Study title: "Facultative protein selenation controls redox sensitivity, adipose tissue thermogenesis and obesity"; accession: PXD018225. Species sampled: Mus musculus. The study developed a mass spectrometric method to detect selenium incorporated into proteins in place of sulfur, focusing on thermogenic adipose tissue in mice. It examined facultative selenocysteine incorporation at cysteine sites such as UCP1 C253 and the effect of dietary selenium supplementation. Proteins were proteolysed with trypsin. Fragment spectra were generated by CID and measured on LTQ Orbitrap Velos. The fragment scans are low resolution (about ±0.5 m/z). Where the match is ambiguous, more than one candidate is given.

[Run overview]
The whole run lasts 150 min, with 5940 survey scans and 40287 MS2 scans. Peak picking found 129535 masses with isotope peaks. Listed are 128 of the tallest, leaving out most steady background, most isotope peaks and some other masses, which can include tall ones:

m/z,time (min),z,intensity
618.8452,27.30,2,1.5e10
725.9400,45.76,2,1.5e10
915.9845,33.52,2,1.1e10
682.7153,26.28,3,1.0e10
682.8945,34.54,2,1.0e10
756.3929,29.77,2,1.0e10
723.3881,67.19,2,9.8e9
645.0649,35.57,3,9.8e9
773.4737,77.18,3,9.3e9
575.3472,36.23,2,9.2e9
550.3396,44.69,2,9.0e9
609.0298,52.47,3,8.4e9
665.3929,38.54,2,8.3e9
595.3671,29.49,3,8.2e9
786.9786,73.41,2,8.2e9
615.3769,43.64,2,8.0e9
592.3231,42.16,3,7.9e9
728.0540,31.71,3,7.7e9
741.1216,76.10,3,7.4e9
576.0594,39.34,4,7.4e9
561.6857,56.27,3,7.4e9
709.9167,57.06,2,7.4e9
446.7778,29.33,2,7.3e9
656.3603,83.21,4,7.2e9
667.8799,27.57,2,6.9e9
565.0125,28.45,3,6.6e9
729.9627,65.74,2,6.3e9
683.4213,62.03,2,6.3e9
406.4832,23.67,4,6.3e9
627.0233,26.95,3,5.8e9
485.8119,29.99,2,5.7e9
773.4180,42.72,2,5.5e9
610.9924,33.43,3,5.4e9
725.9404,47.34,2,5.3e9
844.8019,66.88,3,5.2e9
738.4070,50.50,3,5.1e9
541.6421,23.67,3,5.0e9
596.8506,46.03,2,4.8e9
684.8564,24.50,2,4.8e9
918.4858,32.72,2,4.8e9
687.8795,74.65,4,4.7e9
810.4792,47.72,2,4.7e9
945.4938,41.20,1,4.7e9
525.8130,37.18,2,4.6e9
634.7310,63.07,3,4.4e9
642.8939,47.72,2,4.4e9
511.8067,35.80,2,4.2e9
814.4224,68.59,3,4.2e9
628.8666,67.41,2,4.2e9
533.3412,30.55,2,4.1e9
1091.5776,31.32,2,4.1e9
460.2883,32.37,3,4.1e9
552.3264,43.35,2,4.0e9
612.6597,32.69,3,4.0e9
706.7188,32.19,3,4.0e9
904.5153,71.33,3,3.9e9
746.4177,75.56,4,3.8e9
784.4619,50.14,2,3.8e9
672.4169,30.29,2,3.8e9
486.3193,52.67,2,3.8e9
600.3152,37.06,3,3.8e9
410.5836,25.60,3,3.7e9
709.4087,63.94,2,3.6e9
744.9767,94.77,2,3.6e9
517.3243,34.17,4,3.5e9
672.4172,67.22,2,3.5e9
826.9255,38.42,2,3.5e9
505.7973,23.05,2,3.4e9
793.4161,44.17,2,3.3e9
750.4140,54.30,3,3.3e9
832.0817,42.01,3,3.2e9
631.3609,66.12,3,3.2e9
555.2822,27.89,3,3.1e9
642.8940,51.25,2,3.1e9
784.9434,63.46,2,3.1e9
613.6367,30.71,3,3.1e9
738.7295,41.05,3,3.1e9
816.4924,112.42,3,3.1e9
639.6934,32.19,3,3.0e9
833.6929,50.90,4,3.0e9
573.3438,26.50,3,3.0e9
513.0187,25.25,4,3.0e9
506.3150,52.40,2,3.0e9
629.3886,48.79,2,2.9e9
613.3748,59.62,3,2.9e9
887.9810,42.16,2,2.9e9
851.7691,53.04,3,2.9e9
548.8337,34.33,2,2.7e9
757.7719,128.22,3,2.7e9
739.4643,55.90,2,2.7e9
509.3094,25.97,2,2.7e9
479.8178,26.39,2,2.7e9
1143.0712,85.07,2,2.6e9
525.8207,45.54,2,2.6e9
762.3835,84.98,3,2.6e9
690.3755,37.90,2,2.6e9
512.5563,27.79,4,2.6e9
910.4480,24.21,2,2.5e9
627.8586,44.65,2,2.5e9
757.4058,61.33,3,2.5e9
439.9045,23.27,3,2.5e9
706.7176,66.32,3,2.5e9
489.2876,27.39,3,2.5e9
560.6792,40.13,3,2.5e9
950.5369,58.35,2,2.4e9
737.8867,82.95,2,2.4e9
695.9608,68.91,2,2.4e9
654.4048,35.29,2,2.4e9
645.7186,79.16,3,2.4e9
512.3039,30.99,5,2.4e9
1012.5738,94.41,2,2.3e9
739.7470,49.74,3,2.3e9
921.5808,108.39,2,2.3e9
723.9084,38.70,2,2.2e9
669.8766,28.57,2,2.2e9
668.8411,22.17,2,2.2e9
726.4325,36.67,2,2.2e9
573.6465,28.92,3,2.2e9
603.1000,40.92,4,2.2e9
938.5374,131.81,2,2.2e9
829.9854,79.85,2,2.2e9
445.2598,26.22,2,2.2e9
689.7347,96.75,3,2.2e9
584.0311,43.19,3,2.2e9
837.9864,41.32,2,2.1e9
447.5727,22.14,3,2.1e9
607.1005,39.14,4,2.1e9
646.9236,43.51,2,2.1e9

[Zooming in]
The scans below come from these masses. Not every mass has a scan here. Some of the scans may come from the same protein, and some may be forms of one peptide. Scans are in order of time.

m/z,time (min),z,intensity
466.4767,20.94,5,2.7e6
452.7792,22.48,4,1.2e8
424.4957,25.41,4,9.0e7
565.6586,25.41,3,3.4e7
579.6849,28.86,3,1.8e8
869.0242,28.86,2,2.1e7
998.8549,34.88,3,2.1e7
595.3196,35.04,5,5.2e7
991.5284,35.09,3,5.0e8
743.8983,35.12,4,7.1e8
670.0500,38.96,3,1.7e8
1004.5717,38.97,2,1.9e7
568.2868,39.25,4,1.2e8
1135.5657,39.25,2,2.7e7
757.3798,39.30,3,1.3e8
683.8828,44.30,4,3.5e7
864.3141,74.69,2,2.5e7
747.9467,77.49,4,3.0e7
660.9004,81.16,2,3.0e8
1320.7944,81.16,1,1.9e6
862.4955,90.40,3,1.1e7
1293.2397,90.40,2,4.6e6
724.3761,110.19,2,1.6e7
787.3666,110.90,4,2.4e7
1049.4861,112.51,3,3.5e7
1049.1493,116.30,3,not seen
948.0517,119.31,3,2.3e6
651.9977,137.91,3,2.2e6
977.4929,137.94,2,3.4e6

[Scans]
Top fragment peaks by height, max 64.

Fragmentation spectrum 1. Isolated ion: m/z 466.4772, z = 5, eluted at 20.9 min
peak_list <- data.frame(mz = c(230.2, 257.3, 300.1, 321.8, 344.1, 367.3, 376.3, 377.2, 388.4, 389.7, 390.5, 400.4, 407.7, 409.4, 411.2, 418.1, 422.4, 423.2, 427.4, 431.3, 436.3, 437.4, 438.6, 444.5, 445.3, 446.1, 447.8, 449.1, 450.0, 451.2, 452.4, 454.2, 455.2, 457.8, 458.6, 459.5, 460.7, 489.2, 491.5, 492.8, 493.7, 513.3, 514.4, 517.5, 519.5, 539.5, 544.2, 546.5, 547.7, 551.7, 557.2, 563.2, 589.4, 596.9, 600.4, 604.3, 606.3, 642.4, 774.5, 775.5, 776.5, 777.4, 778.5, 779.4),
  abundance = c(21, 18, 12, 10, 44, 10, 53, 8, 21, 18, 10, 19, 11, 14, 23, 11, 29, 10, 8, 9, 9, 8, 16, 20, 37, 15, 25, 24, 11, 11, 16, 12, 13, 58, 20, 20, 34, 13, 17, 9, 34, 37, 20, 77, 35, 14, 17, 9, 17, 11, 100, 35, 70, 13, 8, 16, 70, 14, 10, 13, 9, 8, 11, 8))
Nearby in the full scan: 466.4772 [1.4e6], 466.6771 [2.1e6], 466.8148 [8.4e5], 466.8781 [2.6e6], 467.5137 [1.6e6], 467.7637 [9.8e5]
Labelled peaks:
367.3  b_1
376.3  y_1
377.2  y_1 M+1
492.8  y_6^2
513.3  y_2
517.5  y_9^3
519.5  b_9^3
557.2  b_10^3
563.2  y_10^3
642.4  b_3 or y_3-H2O
775.5  y_9^2
778.5  b_9^2
Call: (tmt)-HFQHHAK(tmt)PNIFHK(tmt)
ID confidence: very high, 99%

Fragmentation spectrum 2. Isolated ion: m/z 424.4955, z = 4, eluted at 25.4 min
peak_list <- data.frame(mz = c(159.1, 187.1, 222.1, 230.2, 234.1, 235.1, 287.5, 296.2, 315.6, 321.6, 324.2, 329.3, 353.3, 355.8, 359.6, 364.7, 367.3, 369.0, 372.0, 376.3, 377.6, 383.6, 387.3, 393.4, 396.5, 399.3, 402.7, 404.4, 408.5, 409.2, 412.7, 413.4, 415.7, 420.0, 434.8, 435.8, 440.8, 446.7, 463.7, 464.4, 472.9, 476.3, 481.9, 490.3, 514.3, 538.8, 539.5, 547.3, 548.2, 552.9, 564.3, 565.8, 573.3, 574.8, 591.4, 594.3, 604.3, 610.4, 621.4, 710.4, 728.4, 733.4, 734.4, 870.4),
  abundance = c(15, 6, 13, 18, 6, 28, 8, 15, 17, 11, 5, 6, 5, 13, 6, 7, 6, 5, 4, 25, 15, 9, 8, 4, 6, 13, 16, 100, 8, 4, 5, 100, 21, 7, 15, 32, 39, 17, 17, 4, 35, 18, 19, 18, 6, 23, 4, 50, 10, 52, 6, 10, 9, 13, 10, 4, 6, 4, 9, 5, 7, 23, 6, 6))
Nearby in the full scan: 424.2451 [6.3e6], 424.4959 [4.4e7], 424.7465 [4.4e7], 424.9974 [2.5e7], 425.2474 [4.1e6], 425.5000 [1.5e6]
Labelled peaks:
159.1  immonium W
296.2  y_3^2
321.6  y_6^3
329.3  b_1
376.3  y_1
383.6  y_7^3
402.7  b_8^3
404.4  y_5-H2O^2
413.4  y_5^2
435.8  b_5^2
440.8  b_9^3
472.9  y_6-H2O^2
476.3  b_2
481.9  y_6^2
490.3  y_2
547.3  b_3
548.2  b_3 M+1
552.9  b_7^2
565.8  y_7-H2O^2
573.3  y_3-H2O
574.8  y_7^2
591.4  y_3
594.3  b_8-H2O^2
610.4  y_8^2
710.4  y_4-H2O
728.4  y_4
733.4  b_4
734.4  b_4 M+1
870.4  b_5
Call: (tmt)-VFAWHPHTNK(tmt)
ID confidence: very high, 99%

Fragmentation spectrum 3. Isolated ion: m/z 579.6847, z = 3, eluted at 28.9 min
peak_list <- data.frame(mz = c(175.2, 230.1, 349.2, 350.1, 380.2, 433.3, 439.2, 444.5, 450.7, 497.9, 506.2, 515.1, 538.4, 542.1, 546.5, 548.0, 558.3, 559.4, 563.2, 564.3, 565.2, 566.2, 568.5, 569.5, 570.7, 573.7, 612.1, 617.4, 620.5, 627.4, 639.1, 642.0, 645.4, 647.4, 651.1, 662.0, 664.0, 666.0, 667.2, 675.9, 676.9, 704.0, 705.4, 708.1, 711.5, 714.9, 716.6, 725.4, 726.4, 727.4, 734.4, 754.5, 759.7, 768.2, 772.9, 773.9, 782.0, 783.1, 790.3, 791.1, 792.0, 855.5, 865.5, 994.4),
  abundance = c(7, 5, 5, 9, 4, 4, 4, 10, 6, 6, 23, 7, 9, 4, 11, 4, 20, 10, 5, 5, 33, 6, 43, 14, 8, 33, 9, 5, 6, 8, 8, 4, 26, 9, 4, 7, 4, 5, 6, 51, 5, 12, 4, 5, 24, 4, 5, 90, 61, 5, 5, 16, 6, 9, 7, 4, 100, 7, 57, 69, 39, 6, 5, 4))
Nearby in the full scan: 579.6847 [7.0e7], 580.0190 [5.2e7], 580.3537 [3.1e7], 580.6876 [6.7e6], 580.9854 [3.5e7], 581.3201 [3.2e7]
Labelled peaks:
175.2  y_1
444.5  b_2
506.2  b_7^2
558.3  b_3
559.4  b_3 M+1
573.7  precursor-H2O^3
612.1  b_9^2
627.4  b_4-H2O
645.4  b_4
647.4  y_11^2
675.9  b_10^2
704.0  y_12^2
725.4  b_11^2
782.0  b_12^2
855.5  b_6
Call: (tmt)-TINSPLRPNQVIR
ID confidence: very high, 99%

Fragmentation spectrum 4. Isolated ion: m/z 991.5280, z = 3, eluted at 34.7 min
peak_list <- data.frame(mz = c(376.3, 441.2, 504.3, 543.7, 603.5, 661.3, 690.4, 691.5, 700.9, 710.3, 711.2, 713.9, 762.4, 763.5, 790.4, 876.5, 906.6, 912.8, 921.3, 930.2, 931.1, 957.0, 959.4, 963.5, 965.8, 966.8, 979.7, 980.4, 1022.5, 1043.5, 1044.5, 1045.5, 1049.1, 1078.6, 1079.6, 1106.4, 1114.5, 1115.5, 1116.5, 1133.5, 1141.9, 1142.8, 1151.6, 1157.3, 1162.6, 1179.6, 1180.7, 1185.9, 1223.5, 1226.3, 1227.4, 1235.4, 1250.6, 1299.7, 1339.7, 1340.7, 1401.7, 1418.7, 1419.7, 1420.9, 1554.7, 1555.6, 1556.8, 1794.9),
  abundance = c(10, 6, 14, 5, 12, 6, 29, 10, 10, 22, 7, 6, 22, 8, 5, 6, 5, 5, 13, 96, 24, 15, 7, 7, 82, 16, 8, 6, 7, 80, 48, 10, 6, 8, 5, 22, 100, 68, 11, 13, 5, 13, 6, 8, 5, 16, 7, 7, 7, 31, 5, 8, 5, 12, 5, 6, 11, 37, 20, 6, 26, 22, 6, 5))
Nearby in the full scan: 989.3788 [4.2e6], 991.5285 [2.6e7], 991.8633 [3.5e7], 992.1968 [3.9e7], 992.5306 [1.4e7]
Labelled peaks:
376.3  y_1
504.3  y_2
603.5  y_3
661.3  b_4
690.4  y_4
691.5  y_4 M+1
700.9  y_12-H2O^2
710.3  y_12^2
713.9  b_12^2
762.4  b_5
763.5  b_5 M+1
876.5  y_6
930.2  y_16^2
957.0  y_17-NH3^2 or y_17-H2O^2
963.5  y_7
965.8  y_17^2
1022.5  y_18^2
1043.5  b_8
1044.5  b_8 M+1
1078.6  y_8
1079.6  y_8 M+1
1106.4  y_20^2
1114.5  b_9
1115.5  b_9 M+1
1162.6  y_9-NH3
1179.6  y_9
1180.7  y_9 M+1
1185.9  b_22^2
1226.3  b_23-H2O^2
1235.4  b_23^2
1250.6  y_10
1339.7  b_11
1401.7  y_12-NH3
1418.7  y_12
1419.7  y_12 M+1
1554.7  b_13
1555.6  b_13 M+1
Call: (tmt)-DSTQTPAIAPQSQPAATDSSVSVQK(tmt)
ID confidence: very high, 99%

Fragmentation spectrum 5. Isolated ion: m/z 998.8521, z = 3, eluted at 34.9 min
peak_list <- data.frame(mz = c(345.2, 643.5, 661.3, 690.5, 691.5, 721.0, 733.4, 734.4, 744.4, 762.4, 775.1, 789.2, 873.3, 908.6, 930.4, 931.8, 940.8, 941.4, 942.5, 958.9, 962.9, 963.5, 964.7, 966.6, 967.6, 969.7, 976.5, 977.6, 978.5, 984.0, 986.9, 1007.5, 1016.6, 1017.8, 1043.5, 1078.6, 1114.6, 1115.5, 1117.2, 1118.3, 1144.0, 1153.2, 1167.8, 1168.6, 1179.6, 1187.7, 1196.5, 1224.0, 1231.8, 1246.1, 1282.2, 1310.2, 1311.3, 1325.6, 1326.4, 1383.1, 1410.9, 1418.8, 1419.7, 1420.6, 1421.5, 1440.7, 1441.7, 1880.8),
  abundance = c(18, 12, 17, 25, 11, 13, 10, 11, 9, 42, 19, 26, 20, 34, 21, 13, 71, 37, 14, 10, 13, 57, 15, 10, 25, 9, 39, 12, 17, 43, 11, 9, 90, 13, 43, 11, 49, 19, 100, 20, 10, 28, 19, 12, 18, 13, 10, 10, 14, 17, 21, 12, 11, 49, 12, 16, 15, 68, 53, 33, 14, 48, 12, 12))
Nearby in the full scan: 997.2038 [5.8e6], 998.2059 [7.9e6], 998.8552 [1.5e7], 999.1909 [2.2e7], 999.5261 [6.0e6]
Labelled peaks: no assignments
Call: unassigned

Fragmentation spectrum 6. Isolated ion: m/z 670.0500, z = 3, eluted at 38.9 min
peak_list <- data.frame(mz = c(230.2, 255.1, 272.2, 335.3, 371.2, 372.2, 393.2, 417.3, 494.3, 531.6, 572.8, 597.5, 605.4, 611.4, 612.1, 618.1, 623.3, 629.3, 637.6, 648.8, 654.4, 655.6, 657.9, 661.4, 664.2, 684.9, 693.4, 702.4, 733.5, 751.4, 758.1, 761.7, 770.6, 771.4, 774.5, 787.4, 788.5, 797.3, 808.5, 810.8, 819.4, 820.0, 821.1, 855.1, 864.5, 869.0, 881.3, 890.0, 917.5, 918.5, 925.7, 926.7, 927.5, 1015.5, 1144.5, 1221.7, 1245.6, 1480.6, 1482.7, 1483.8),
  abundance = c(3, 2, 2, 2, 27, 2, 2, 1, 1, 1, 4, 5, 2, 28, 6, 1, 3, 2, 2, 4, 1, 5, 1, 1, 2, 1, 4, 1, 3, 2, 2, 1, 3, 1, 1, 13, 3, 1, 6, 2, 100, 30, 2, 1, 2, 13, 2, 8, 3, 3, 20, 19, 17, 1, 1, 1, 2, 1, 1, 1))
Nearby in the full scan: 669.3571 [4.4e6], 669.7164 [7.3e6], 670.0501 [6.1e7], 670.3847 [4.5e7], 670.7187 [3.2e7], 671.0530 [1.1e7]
Labelled peaks:
371.2  y_3
372.2  y_3 M+1
393.2  b_1
572.8  y_8^2
611.4  b_6^2
623.3  b_3
664.2  precursor-H2O^3
693.4  y_10^2
751.4  b_4
758.1  y_11^2
787.4  y_7
788.5  y_7 M+1
808.5  y_12^2
819.4  b_10^2
864.5  b_5
869.0  b_11^2
917.5  b_12^2
Call: (tmt)-YTEQLK(tmt)PFGDVPR
ID confidence: very high, 99%

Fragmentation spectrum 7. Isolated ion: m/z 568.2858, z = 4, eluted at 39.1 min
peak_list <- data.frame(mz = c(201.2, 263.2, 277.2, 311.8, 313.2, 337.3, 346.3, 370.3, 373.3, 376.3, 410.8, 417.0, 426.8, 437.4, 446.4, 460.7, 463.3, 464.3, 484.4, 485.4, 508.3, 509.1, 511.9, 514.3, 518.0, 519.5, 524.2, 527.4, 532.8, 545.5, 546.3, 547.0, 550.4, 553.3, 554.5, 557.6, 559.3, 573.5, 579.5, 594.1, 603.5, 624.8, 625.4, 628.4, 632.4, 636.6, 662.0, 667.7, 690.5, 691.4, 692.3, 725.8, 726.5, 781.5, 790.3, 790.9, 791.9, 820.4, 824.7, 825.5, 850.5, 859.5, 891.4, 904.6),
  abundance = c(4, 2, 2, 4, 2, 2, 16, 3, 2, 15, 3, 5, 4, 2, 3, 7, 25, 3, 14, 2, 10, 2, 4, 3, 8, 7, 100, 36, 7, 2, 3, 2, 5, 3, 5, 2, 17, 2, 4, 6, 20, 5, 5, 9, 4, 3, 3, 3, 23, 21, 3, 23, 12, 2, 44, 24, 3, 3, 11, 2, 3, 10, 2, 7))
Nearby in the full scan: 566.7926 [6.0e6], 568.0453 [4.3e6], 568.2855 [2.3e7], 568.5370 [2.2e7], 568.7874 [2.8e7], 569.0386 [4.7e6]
Labelled peaks:
346.3  y_3^2
376.3  y_1
463.3  y_2
464.3  y_2 M+1
484.4  b_11^3
527.4  b_12^3
553.3  b_3
559.3  b_8^2
603.5  b_13^3
624.8  b_9^2
690.5  b_10^2
725.8  b_11^2
790.3  b_12^2
820.4  y_4
859.5  y_12^2
904.6  b_13^2
Call: (tmt)-HSVGELQHMMAEC(nem)SK(tmt)
ID confidence: very high, 99%

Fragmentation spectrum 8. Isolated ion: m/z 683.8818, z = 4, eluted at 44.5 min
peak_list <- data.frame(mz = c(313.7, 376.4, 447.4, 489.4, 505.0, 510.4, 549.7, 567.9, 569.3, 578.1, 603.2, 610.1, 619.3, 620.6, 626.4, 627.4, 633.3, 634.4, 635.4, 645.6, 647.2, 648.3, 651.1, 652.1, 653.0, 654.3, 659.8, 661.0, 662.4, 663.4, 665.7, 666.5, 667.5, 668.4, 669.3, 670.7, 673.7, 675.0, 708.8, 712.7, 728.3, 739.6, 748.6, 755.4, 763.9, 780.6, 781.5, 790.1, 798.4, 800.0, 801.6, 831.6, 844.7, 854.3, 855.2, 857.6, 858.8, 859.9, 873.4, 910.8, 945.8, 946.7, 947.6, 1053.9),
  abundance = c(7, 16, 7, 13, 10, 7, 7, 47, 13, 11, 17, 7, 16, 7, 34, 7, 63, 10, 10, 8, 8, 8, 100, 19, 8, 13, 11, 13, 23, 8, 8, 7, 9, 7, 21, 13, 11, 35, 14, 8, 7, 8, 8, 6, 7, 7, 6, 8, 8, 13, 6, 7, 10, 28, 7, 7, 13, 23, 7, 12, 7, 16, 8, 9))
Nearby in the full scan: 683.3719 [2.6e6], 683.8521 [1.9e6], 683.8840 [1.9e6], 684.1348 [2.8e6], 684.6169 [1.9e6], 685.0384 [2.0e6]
Labelled peaks:
313.7  y_3^2
376.4  y_1
489.4  y_2
567.9  b_6^2
578.1  y_8^2
626.4  y_3
627.4  y_3 M+1
659.8  y_9^2
708.8  b_9^2
790.1  b_10^2
798.4  y_5
800.0  y_12^2
854.3  b_11^2
857.6  y_13^2
1053.9  b_15^2
Call: (tmt)-GFNK(tmt)NDAPLYEINGDHLK(tmt)
ID confidence: very high, 99%

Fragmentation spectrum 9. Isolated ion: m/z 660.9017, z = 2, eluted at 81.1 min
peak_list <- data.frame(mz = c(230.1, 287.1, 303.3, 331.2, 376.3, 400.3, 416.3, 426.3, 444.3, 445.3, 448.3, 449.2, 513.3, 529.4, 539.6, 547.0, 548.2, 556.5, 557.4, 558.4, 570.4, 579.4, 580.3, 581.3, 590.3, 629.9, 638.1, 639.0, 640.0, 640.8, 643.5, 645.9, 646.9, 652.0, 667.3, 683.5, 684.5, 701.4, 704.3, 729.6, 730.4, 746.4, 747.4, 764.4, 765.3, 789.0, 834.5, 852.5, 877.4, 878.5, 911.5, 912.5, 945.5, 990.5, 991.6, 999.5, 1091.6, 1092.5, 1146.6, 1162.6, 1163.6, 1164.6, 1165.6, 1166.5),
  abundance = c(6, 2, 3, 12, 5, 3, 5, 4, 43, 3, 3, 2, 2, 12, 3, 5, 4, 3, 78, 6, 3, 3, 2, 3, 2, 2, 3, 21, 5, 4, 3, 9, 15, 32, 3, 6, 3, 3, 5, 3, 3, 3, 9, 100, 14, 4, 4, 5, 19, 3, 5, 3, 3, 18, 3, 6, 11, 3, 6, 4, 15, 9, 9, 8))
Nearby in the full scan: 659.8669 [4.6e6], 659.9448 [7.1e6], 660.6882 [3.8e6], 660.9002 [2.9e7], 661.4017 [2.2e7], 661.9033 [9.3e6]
Labelled peaks:
303.3  a_1
331.2  b_1
416.3  a_2
426.3  b_2-H2O
444.3  b_2
445.3  b_2 M+1
529.4  a_3
557.4  b_3
558.4  b_3 M+1
652.0  precursor-H2O^2
667.3  y_5
746.4  y_6-H2O
747.4  y_6-NH3
764.4  y_6
765.3  y_6 M+1
834.5  b_6-H2O
852.5  b_6
877.4  y_7
878.5  y_7 M+1
990.5  y_8
991.6  y_8 M+1
999.5  b_7
1146.6  b_8
Call: (tmt)-TLIPPTFFR
ID confidence: very high, 99%

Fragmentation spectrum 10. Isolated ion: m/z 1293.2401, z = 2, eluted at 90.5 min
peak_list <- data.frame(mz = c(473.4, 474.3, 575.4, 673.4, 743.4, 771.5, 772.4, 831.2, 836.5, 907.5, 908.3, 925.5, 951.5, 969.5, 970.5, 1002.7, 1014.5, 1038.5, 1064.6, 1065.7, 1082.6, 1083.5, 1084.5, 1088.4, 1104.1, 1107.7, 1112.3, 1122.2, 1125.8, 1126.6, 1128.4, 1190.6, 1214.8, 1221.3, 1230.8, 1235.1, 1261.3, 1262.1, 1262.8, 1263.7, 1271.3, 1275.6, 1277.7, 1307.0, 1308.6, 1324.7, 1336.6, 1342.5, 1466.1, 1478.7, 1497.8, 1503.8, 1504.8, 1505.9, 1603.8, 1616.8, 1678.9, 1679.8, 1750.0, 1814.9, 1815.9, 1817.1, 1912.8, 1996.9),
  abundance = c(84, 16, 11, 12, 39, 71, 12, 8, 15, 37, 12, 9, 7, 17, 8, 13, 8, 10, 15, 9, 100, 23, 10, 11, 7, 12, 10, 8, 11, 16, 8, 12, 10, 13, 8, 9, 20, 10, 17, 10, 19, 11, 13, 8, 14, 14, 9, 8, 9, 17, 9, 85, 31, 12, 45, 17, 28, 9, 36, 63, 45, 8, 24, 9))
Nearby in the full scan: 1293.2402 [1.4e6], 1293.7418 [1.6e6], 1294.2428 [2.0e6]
Labelled peaks:
473.4  y_2
474.3  y_2 M+1
575.4  b_4
673.4  y_4
743.4  a_6 or y_12-H2O^2
771.5  b_6
772.4  b_6 M+1
836.5  y_5
907.5  y_6
908.3  y_6 M+1
951.5  b_8-H2O
969.5  b_8
970.5  b_8 M+1
1064.6  b_9-H2O
1065.7  b_9-H2O M+1
1082.6  b_9
1083.5  b_9 M+1
1107.7  y_8
1277.7  y_10
1308.6  b_11
1478.7  b_13
1503.8  y_12
1504.8  y_12 M+1
1616.8  y_13
1678.9  b_15
1679.8  b_15 M+1
1750.0  b_16
1814.9  y_15
1815.9  y_15 M+1
Call: (tmt)-NSSGPVPTLPEGITVAYTVPK(tmt)
ID confidence: very high, 99%

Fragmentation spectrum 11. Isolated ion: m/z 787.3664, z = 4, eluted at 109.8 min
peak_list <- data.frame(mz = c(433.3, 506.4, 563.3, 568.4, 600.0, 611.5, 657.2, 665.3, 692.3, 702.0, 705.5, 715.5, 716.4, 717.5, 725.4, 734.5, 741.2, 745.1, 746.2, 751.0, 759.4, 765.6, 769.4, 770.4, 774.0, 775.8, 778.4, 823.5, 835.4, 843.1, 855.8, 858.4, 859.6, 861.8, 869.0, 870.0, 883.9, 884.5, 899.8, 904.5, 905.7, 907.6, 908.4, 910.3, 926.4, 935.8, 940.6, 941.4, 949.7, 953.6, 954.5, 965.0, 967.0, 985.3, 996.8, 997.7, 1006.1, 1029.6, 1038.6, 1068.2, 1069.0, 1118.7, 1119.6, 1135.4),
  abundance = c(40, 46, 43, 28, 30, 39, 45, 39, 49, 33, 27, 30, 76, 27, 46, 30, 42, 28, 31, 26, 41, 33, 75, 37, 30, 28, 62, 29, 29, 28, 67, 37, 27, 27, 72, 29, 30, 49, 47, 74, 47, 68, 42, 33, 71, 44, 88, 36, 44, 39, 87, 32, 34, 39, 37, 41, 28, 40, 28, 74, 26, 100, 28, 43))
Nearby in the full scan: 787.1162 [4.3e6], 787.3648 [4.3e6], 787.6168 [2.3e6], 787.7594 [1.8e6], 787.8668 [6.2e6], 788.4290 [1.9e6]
Labelled peaks:
563.3  y_4
568.4  y_8^2
692.3  y_5
705.5  b_10^2
725.4  b_4
745.1  b_11-H2O^2
869.0  y_13^2
883.9  b_13-H2O^2
904.5  y_14^2
949.7  b_14^2
1006.1  b_15^2
1068.2  y_16^2
1118.7  y_17^2
1135.4  y_8
Call: (tmt)-YFNAGQTC(nem)VAPDYILC(nem)SQEMQER isolated at M+1
ID confidence: high, 90%

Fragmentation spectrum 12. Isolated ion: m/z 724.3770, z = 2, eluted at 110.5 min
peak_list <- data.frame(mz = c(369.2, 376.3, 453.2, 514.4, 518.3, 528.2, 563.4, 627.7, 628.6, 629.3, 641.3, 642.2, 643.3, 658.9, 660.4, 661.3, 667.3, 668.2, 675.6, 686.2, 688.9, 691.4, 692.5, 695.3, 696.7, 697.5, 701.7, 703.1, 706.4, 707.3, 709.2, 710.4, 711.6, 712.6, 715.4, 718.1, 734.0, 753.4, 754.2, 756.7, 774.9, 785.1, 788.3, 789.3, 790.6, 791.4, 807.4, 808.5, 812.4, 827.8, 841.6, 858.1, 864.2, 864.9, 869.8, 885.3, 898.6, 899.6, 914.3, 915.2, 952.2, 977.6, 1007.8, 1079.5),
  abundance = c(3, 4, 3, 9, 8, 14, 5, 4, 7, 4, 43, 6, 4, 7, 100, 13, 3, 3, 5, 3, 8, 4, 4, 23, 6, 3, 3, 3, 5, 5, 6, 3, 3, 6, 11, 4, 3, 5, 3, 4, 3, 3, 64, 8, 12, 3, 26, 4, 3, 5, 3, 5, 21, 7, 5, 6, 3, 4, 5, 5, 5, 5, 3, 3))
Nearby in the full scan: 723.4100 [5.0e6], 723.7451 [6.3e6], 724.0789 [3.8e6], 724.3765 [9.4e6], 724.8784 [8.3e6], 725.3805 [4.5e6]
Labelled peaks:
369.2  y_3
453.2  b_3-H2O
528.2  b_4
563.4  y_5
641.3  b_5
642.2  b_5 M+1
660.4  y_6
661.3  y_6 M+1
715.4  precursor-H2O^2
788.3  b_6
789.3  b_6 M+1
807.4  y_7
808.5  y_7 M+1
885.3  b_7
977.6  y_9
1079.5  b_9
Call: (ac)-C(nem)SLGLFPPPPPR
ID confidence: very high, 99%

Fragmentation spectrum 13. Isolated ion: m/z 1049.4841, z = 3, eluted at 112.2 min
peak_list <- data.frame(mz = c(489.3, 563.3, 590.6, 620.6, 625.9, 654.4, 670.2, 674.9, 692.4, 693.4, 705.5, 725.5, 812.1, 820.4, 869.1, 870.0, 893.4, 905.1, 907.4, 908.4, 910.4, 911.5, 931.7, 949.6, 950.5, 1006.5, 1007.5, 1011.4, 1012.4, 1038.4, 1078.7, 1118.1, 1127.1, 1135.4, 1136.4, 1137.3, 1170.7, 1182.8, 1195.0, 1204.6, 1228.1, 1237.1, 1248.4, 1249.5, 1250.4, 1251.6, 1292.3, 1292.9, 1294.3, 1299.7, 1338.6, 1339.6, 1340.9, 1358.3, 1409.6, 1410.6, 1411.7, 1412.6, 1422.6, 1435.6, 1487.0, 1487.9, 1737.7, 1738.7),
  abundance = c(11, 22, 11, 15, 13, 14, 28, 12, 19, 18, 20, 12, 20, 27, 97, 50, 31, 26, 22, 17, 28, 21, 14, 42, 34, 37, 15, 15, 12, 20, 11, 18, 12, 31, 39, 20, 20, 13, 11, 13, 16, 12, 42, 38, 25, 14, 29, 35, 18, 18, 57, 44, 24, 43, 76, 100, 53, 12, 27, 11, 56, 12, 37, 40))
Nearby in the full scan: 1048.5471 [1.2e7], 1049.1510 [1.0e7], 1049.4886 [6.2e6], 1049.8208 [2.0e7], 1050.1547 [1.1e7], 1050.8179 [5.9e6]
Labelled peaks:
563.3  y_4
654.4  b_3
692.4  y_5
705.5  b_10^2
869.1  y_13^2
893.4  b_13^2 or b_6-NH3
905.1  y_14^2
910.4  b_6
949.6  b_14^2
1006.5  b_15^2
1011.4  b_7
1012.4  b_7 M+1
1136.4  y_8
1137.3  y_8 M+1
1182.8  y_18^2
1228.1  b_18^2
1249.5  y_9
1250.4  y_9 M+1
1292.9  b_19^2
1338.6  b_9
1339.6  b_9 M+1
1358.3  b_20^2
1409.6  b_10
1422.6  b_21^2
1487.0  b_22^2
1737.7  y_13
1738.7  y_13 M+1
Call: (tmt)-YFNAGQTC(nem)VAPDYILC(nem)SQ(deam)EMQER
ID confidence: very low, 25%
Could also be: (tmt)-YFNAGQ(deam)TC(nem)VAPDYILC(nem)SQEMQER (very low, 25%)
The doubt is over which residue is modified.

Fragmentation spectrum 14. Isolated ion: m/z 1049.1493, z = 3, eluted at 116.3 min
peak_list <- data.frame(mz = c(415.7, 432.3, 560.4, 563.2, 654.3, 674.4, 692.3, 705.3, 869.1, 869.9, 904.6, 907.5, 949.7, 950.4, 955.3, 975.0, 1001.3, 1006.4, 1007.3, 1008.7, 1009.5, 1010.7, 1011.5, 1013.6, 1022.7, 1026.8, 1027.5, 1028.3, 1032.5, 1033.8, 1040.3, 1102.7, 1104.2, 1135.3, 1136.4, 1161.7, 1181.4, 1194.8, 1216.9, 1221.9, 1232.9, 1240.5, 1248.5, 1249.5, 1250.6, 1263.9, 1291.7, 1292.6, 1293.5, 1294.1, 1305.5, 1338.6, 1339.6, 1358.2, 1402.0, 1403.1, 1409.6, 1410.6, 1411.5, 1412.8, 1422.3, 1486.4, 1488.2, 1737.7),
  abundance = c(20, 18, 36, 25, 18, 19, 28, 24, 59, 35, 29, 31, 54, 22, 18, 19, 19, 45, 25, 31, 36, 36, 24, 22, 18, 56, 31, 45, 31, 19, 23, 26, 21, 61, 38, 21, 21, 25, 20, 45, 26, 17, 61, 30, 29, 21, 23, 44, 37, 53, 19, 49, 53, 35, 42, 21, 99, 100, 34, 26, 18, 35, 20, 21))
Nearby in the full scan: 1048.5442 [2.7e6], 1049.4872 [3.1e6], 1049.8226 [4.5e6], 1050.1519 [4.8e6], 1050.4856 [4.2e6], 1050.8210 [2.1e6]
Labelled peaks:
432.3  y_3
563.2  y_4
654.3  b_3
692.3  y_5
705.3  b_10^2
869.1  y_13^2
904.6  y_14^2
907.5  y_7
949.7  b_14^2
1006.4  b_15^2
1135.3  y_8
1136.4  y_8 M+1
1248.5  y_9
1249.5  y_9 M+1
1338.6  b_9
1409.6  b_10
1410.6  b_10 M+1
1486.4  b_22^2
Call: (tmt)-YFNAGQTC(nem)VAPDYILC(nem)SQEMQER
ID confidence: high, 90%

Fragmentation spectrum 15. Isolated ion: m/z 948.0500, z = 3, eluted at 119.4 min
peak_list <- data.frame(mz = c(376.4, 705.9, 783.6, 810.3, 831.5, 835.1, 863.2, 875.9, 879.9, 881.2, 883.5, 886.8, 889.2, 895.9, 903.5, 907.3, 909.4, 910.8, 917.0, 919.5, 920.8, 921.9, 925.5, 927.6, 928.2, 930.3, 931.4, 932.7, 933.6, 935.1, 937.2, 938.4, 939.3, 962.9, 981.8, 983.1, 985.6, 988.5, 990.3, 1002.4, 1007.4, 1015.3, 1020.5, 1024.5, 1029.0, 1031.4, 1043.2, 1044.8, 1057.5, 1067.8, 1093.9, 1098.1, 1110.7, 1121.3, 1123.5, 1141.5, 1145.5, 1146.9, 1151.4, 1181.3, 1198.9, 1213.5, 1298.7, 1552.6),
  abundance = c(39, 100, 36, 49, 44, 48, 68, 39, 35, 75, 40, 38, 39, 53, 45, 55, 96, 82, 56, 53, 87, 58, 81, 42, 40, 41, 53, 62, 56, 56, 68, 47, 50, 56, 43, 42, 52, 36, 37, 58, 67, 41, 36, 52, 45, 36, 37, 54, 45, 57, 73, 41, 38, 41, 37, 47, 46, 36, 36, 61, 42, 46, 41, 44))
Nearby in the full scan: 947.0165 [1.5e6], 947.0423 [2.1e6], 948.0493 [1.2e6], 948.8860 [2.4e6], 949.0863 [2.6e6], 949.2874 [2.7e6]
Labelled peaks: no assignments
Call: no reliable match

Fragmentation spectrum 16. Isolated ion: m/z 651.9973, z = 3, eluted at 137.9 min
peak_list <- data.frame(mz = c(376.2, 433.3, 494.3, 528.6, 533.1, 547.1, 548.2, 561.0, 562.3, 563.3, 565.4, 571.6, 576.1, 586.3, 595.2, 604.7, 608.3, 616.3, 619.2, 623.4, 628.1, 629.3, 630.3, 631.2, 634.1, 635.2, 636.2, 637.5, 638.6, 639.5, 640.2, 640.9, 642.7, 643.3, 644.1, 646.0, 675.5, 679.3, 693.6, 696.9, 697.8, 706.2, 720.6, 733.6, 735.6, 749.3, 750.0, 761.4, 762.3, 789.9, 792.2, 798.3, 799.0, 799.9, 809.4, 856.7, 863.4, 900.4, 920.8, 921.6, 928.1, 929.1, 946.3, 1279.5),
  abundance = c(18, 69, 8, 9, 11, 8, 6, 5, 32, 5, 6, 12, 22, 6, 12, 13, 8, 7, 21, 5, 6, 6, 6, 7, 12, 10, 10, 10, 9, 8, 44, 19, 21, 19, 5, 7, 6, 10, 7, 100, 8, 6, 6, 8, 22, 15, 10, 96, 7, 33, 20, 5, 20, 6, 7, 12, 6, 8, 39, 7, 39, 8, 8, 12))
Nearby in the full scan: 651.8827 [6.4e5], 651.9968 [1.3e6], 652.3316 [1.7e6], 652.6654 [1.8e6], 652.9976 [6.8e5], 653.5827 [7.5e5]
Labelled peaks:
376.2  y_1
433.3  y_2
547.1  b_6^2
562.3  y_3
563.3  y_3 M+1
604.7  b_7^2
631.2  b_8-H2O^2
640.2  b_8^2
646.0  precursor-H2O^3
675.5  y_4
696.9  b_9^2
749.3  y_11^2
761.4  b_10^2
789.9  b_11^2
946.3  b_5
1279.5  b_8
Call: (tmt)-C(nem)LEDMFDALEGK(tmt)
ID confidence: very high, 99%

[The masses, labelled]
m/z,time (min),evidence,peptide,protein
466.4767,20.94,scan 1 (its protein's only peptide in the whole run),(tmt)-HFQHHAK(tmt)PNIFHK(tmt),Fads2 (or a close relative) (rests on one peptide)
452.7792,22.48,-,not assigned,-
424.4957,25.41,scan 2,(tmt)-VFAWHPHTNK(tmt),Aaas
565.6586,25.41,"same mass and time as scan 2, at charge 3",(tmt)-VFAWHPHTNK(tmt),Aaas
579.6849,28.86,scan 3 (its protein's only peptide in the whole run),(tmt)-TINSPLRPNQVIR,C1qb (rests on one peptide)
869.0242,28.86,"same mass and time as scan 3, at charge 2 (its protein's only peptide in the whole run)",(tmt)-TINSPLRPNQVIR,C1qb (rests on one peptide)
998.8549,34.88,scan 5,not assigned,-
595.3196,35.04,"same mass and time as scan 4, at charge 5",(tmt)-DSTQTPAIAPQSQPAATDSSVSVQK(tmt),Cpt2
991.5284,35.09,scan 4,(tmt)-DSTQTPAIAPQSQPAATDSSVSVQK(tmt),Cpt2
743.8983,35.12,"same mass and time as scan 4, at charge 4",(tmt)-DSTQTPAIAPQSQPAATDSSVSVQK(tmt),Cpt2
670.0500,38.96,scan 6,(tmt)-YTEQLK(tmt)PFGDVPR,Gpc4
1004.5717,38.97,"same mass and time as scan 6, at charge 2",(tmt)-YTEQLK(tmt)PFGDVPR,Gpc4
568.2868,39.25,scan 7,(tmt)-HSVGELQHMMAEC(nem)SK(tmt),Cpt2
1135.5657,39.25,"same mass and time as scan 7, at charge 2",(tmt)-HSVGELQHMMAEC(nem)SK(tmt),Cpt2
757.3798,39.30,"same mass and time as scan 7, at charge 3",(tmt)-HSVGELQHMMAEC(nem)SK(tmt),Cpt2
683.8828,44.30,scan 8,(tmt)-GFNK(tmt)NDAPLYEINGDHLK(tmt),Gpc4
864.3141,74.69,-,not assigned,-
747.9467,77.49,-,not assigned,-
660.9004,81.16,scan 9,(tmt)-TLIPPTFFR,Col15a1
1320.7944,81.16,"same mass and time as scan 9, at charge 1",(tmt)-TLIPPTFFR,Col15a1
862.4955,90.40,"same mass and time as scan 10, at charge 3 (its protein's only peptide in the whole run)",(tmt)-NSSGPVPTLPEGITVAYTVPK(tmt),Uba5 (rests on one peptide)
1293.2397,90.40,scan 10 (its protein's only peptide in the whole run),(tmt)-NSSGPVPTLPEGITVAYTVPK(tmt),Uba5 (rests on one peptide)
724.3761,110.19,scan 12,(ac)-C(nem)SLGLFPPPPPR,Aaas
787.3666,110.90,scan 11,(tmt)-YFNAGQTC(nem)VAPDYILC(nem)SQEMQER isolated at M+1,Aldh3b2 (or a close relative)
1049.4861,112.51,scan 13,(tmt)-YFNAGQTC(nem)VAPDYILC(nem)SQ(deam)EMQER (only a guess),"Aldh3b2 (or a close relative), if the peptide is right"
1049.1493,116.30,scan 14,(tmt)-YFNAGQTC(nem)VAPDYILC(nem)SQEMQER,Aldh3b2 (or a close relative)
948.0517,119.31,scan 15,not assigned,-
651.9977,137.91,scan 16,(tmt)-C(nem)LEDMFDALEGK(tmt),Cpt2
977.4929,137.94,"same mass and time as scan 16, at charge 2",(tmt)-C(nem)LEDMFDALEGK(tmt),Cpt2

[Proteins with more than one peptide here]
- Scans 2 and 12: 2 peptides of Aladin (Aaas, P58742). These scans cover residues 2-13 and 156-165 of its 546 residues.
- Scans 4, 7 and 16: 3 peptides of Carnitine O-palmitoyltransferase 2, mitochondrial (Cpt2, P52825). These scans cover residues 390-414, 523-537 and 643-654 of its 658 residues.
- Scans 6 and 8: 2 peptides of Glypican-4 (Gpc4, P51655). These scans cover residues 41-58 and 193-205 of its 557 residues.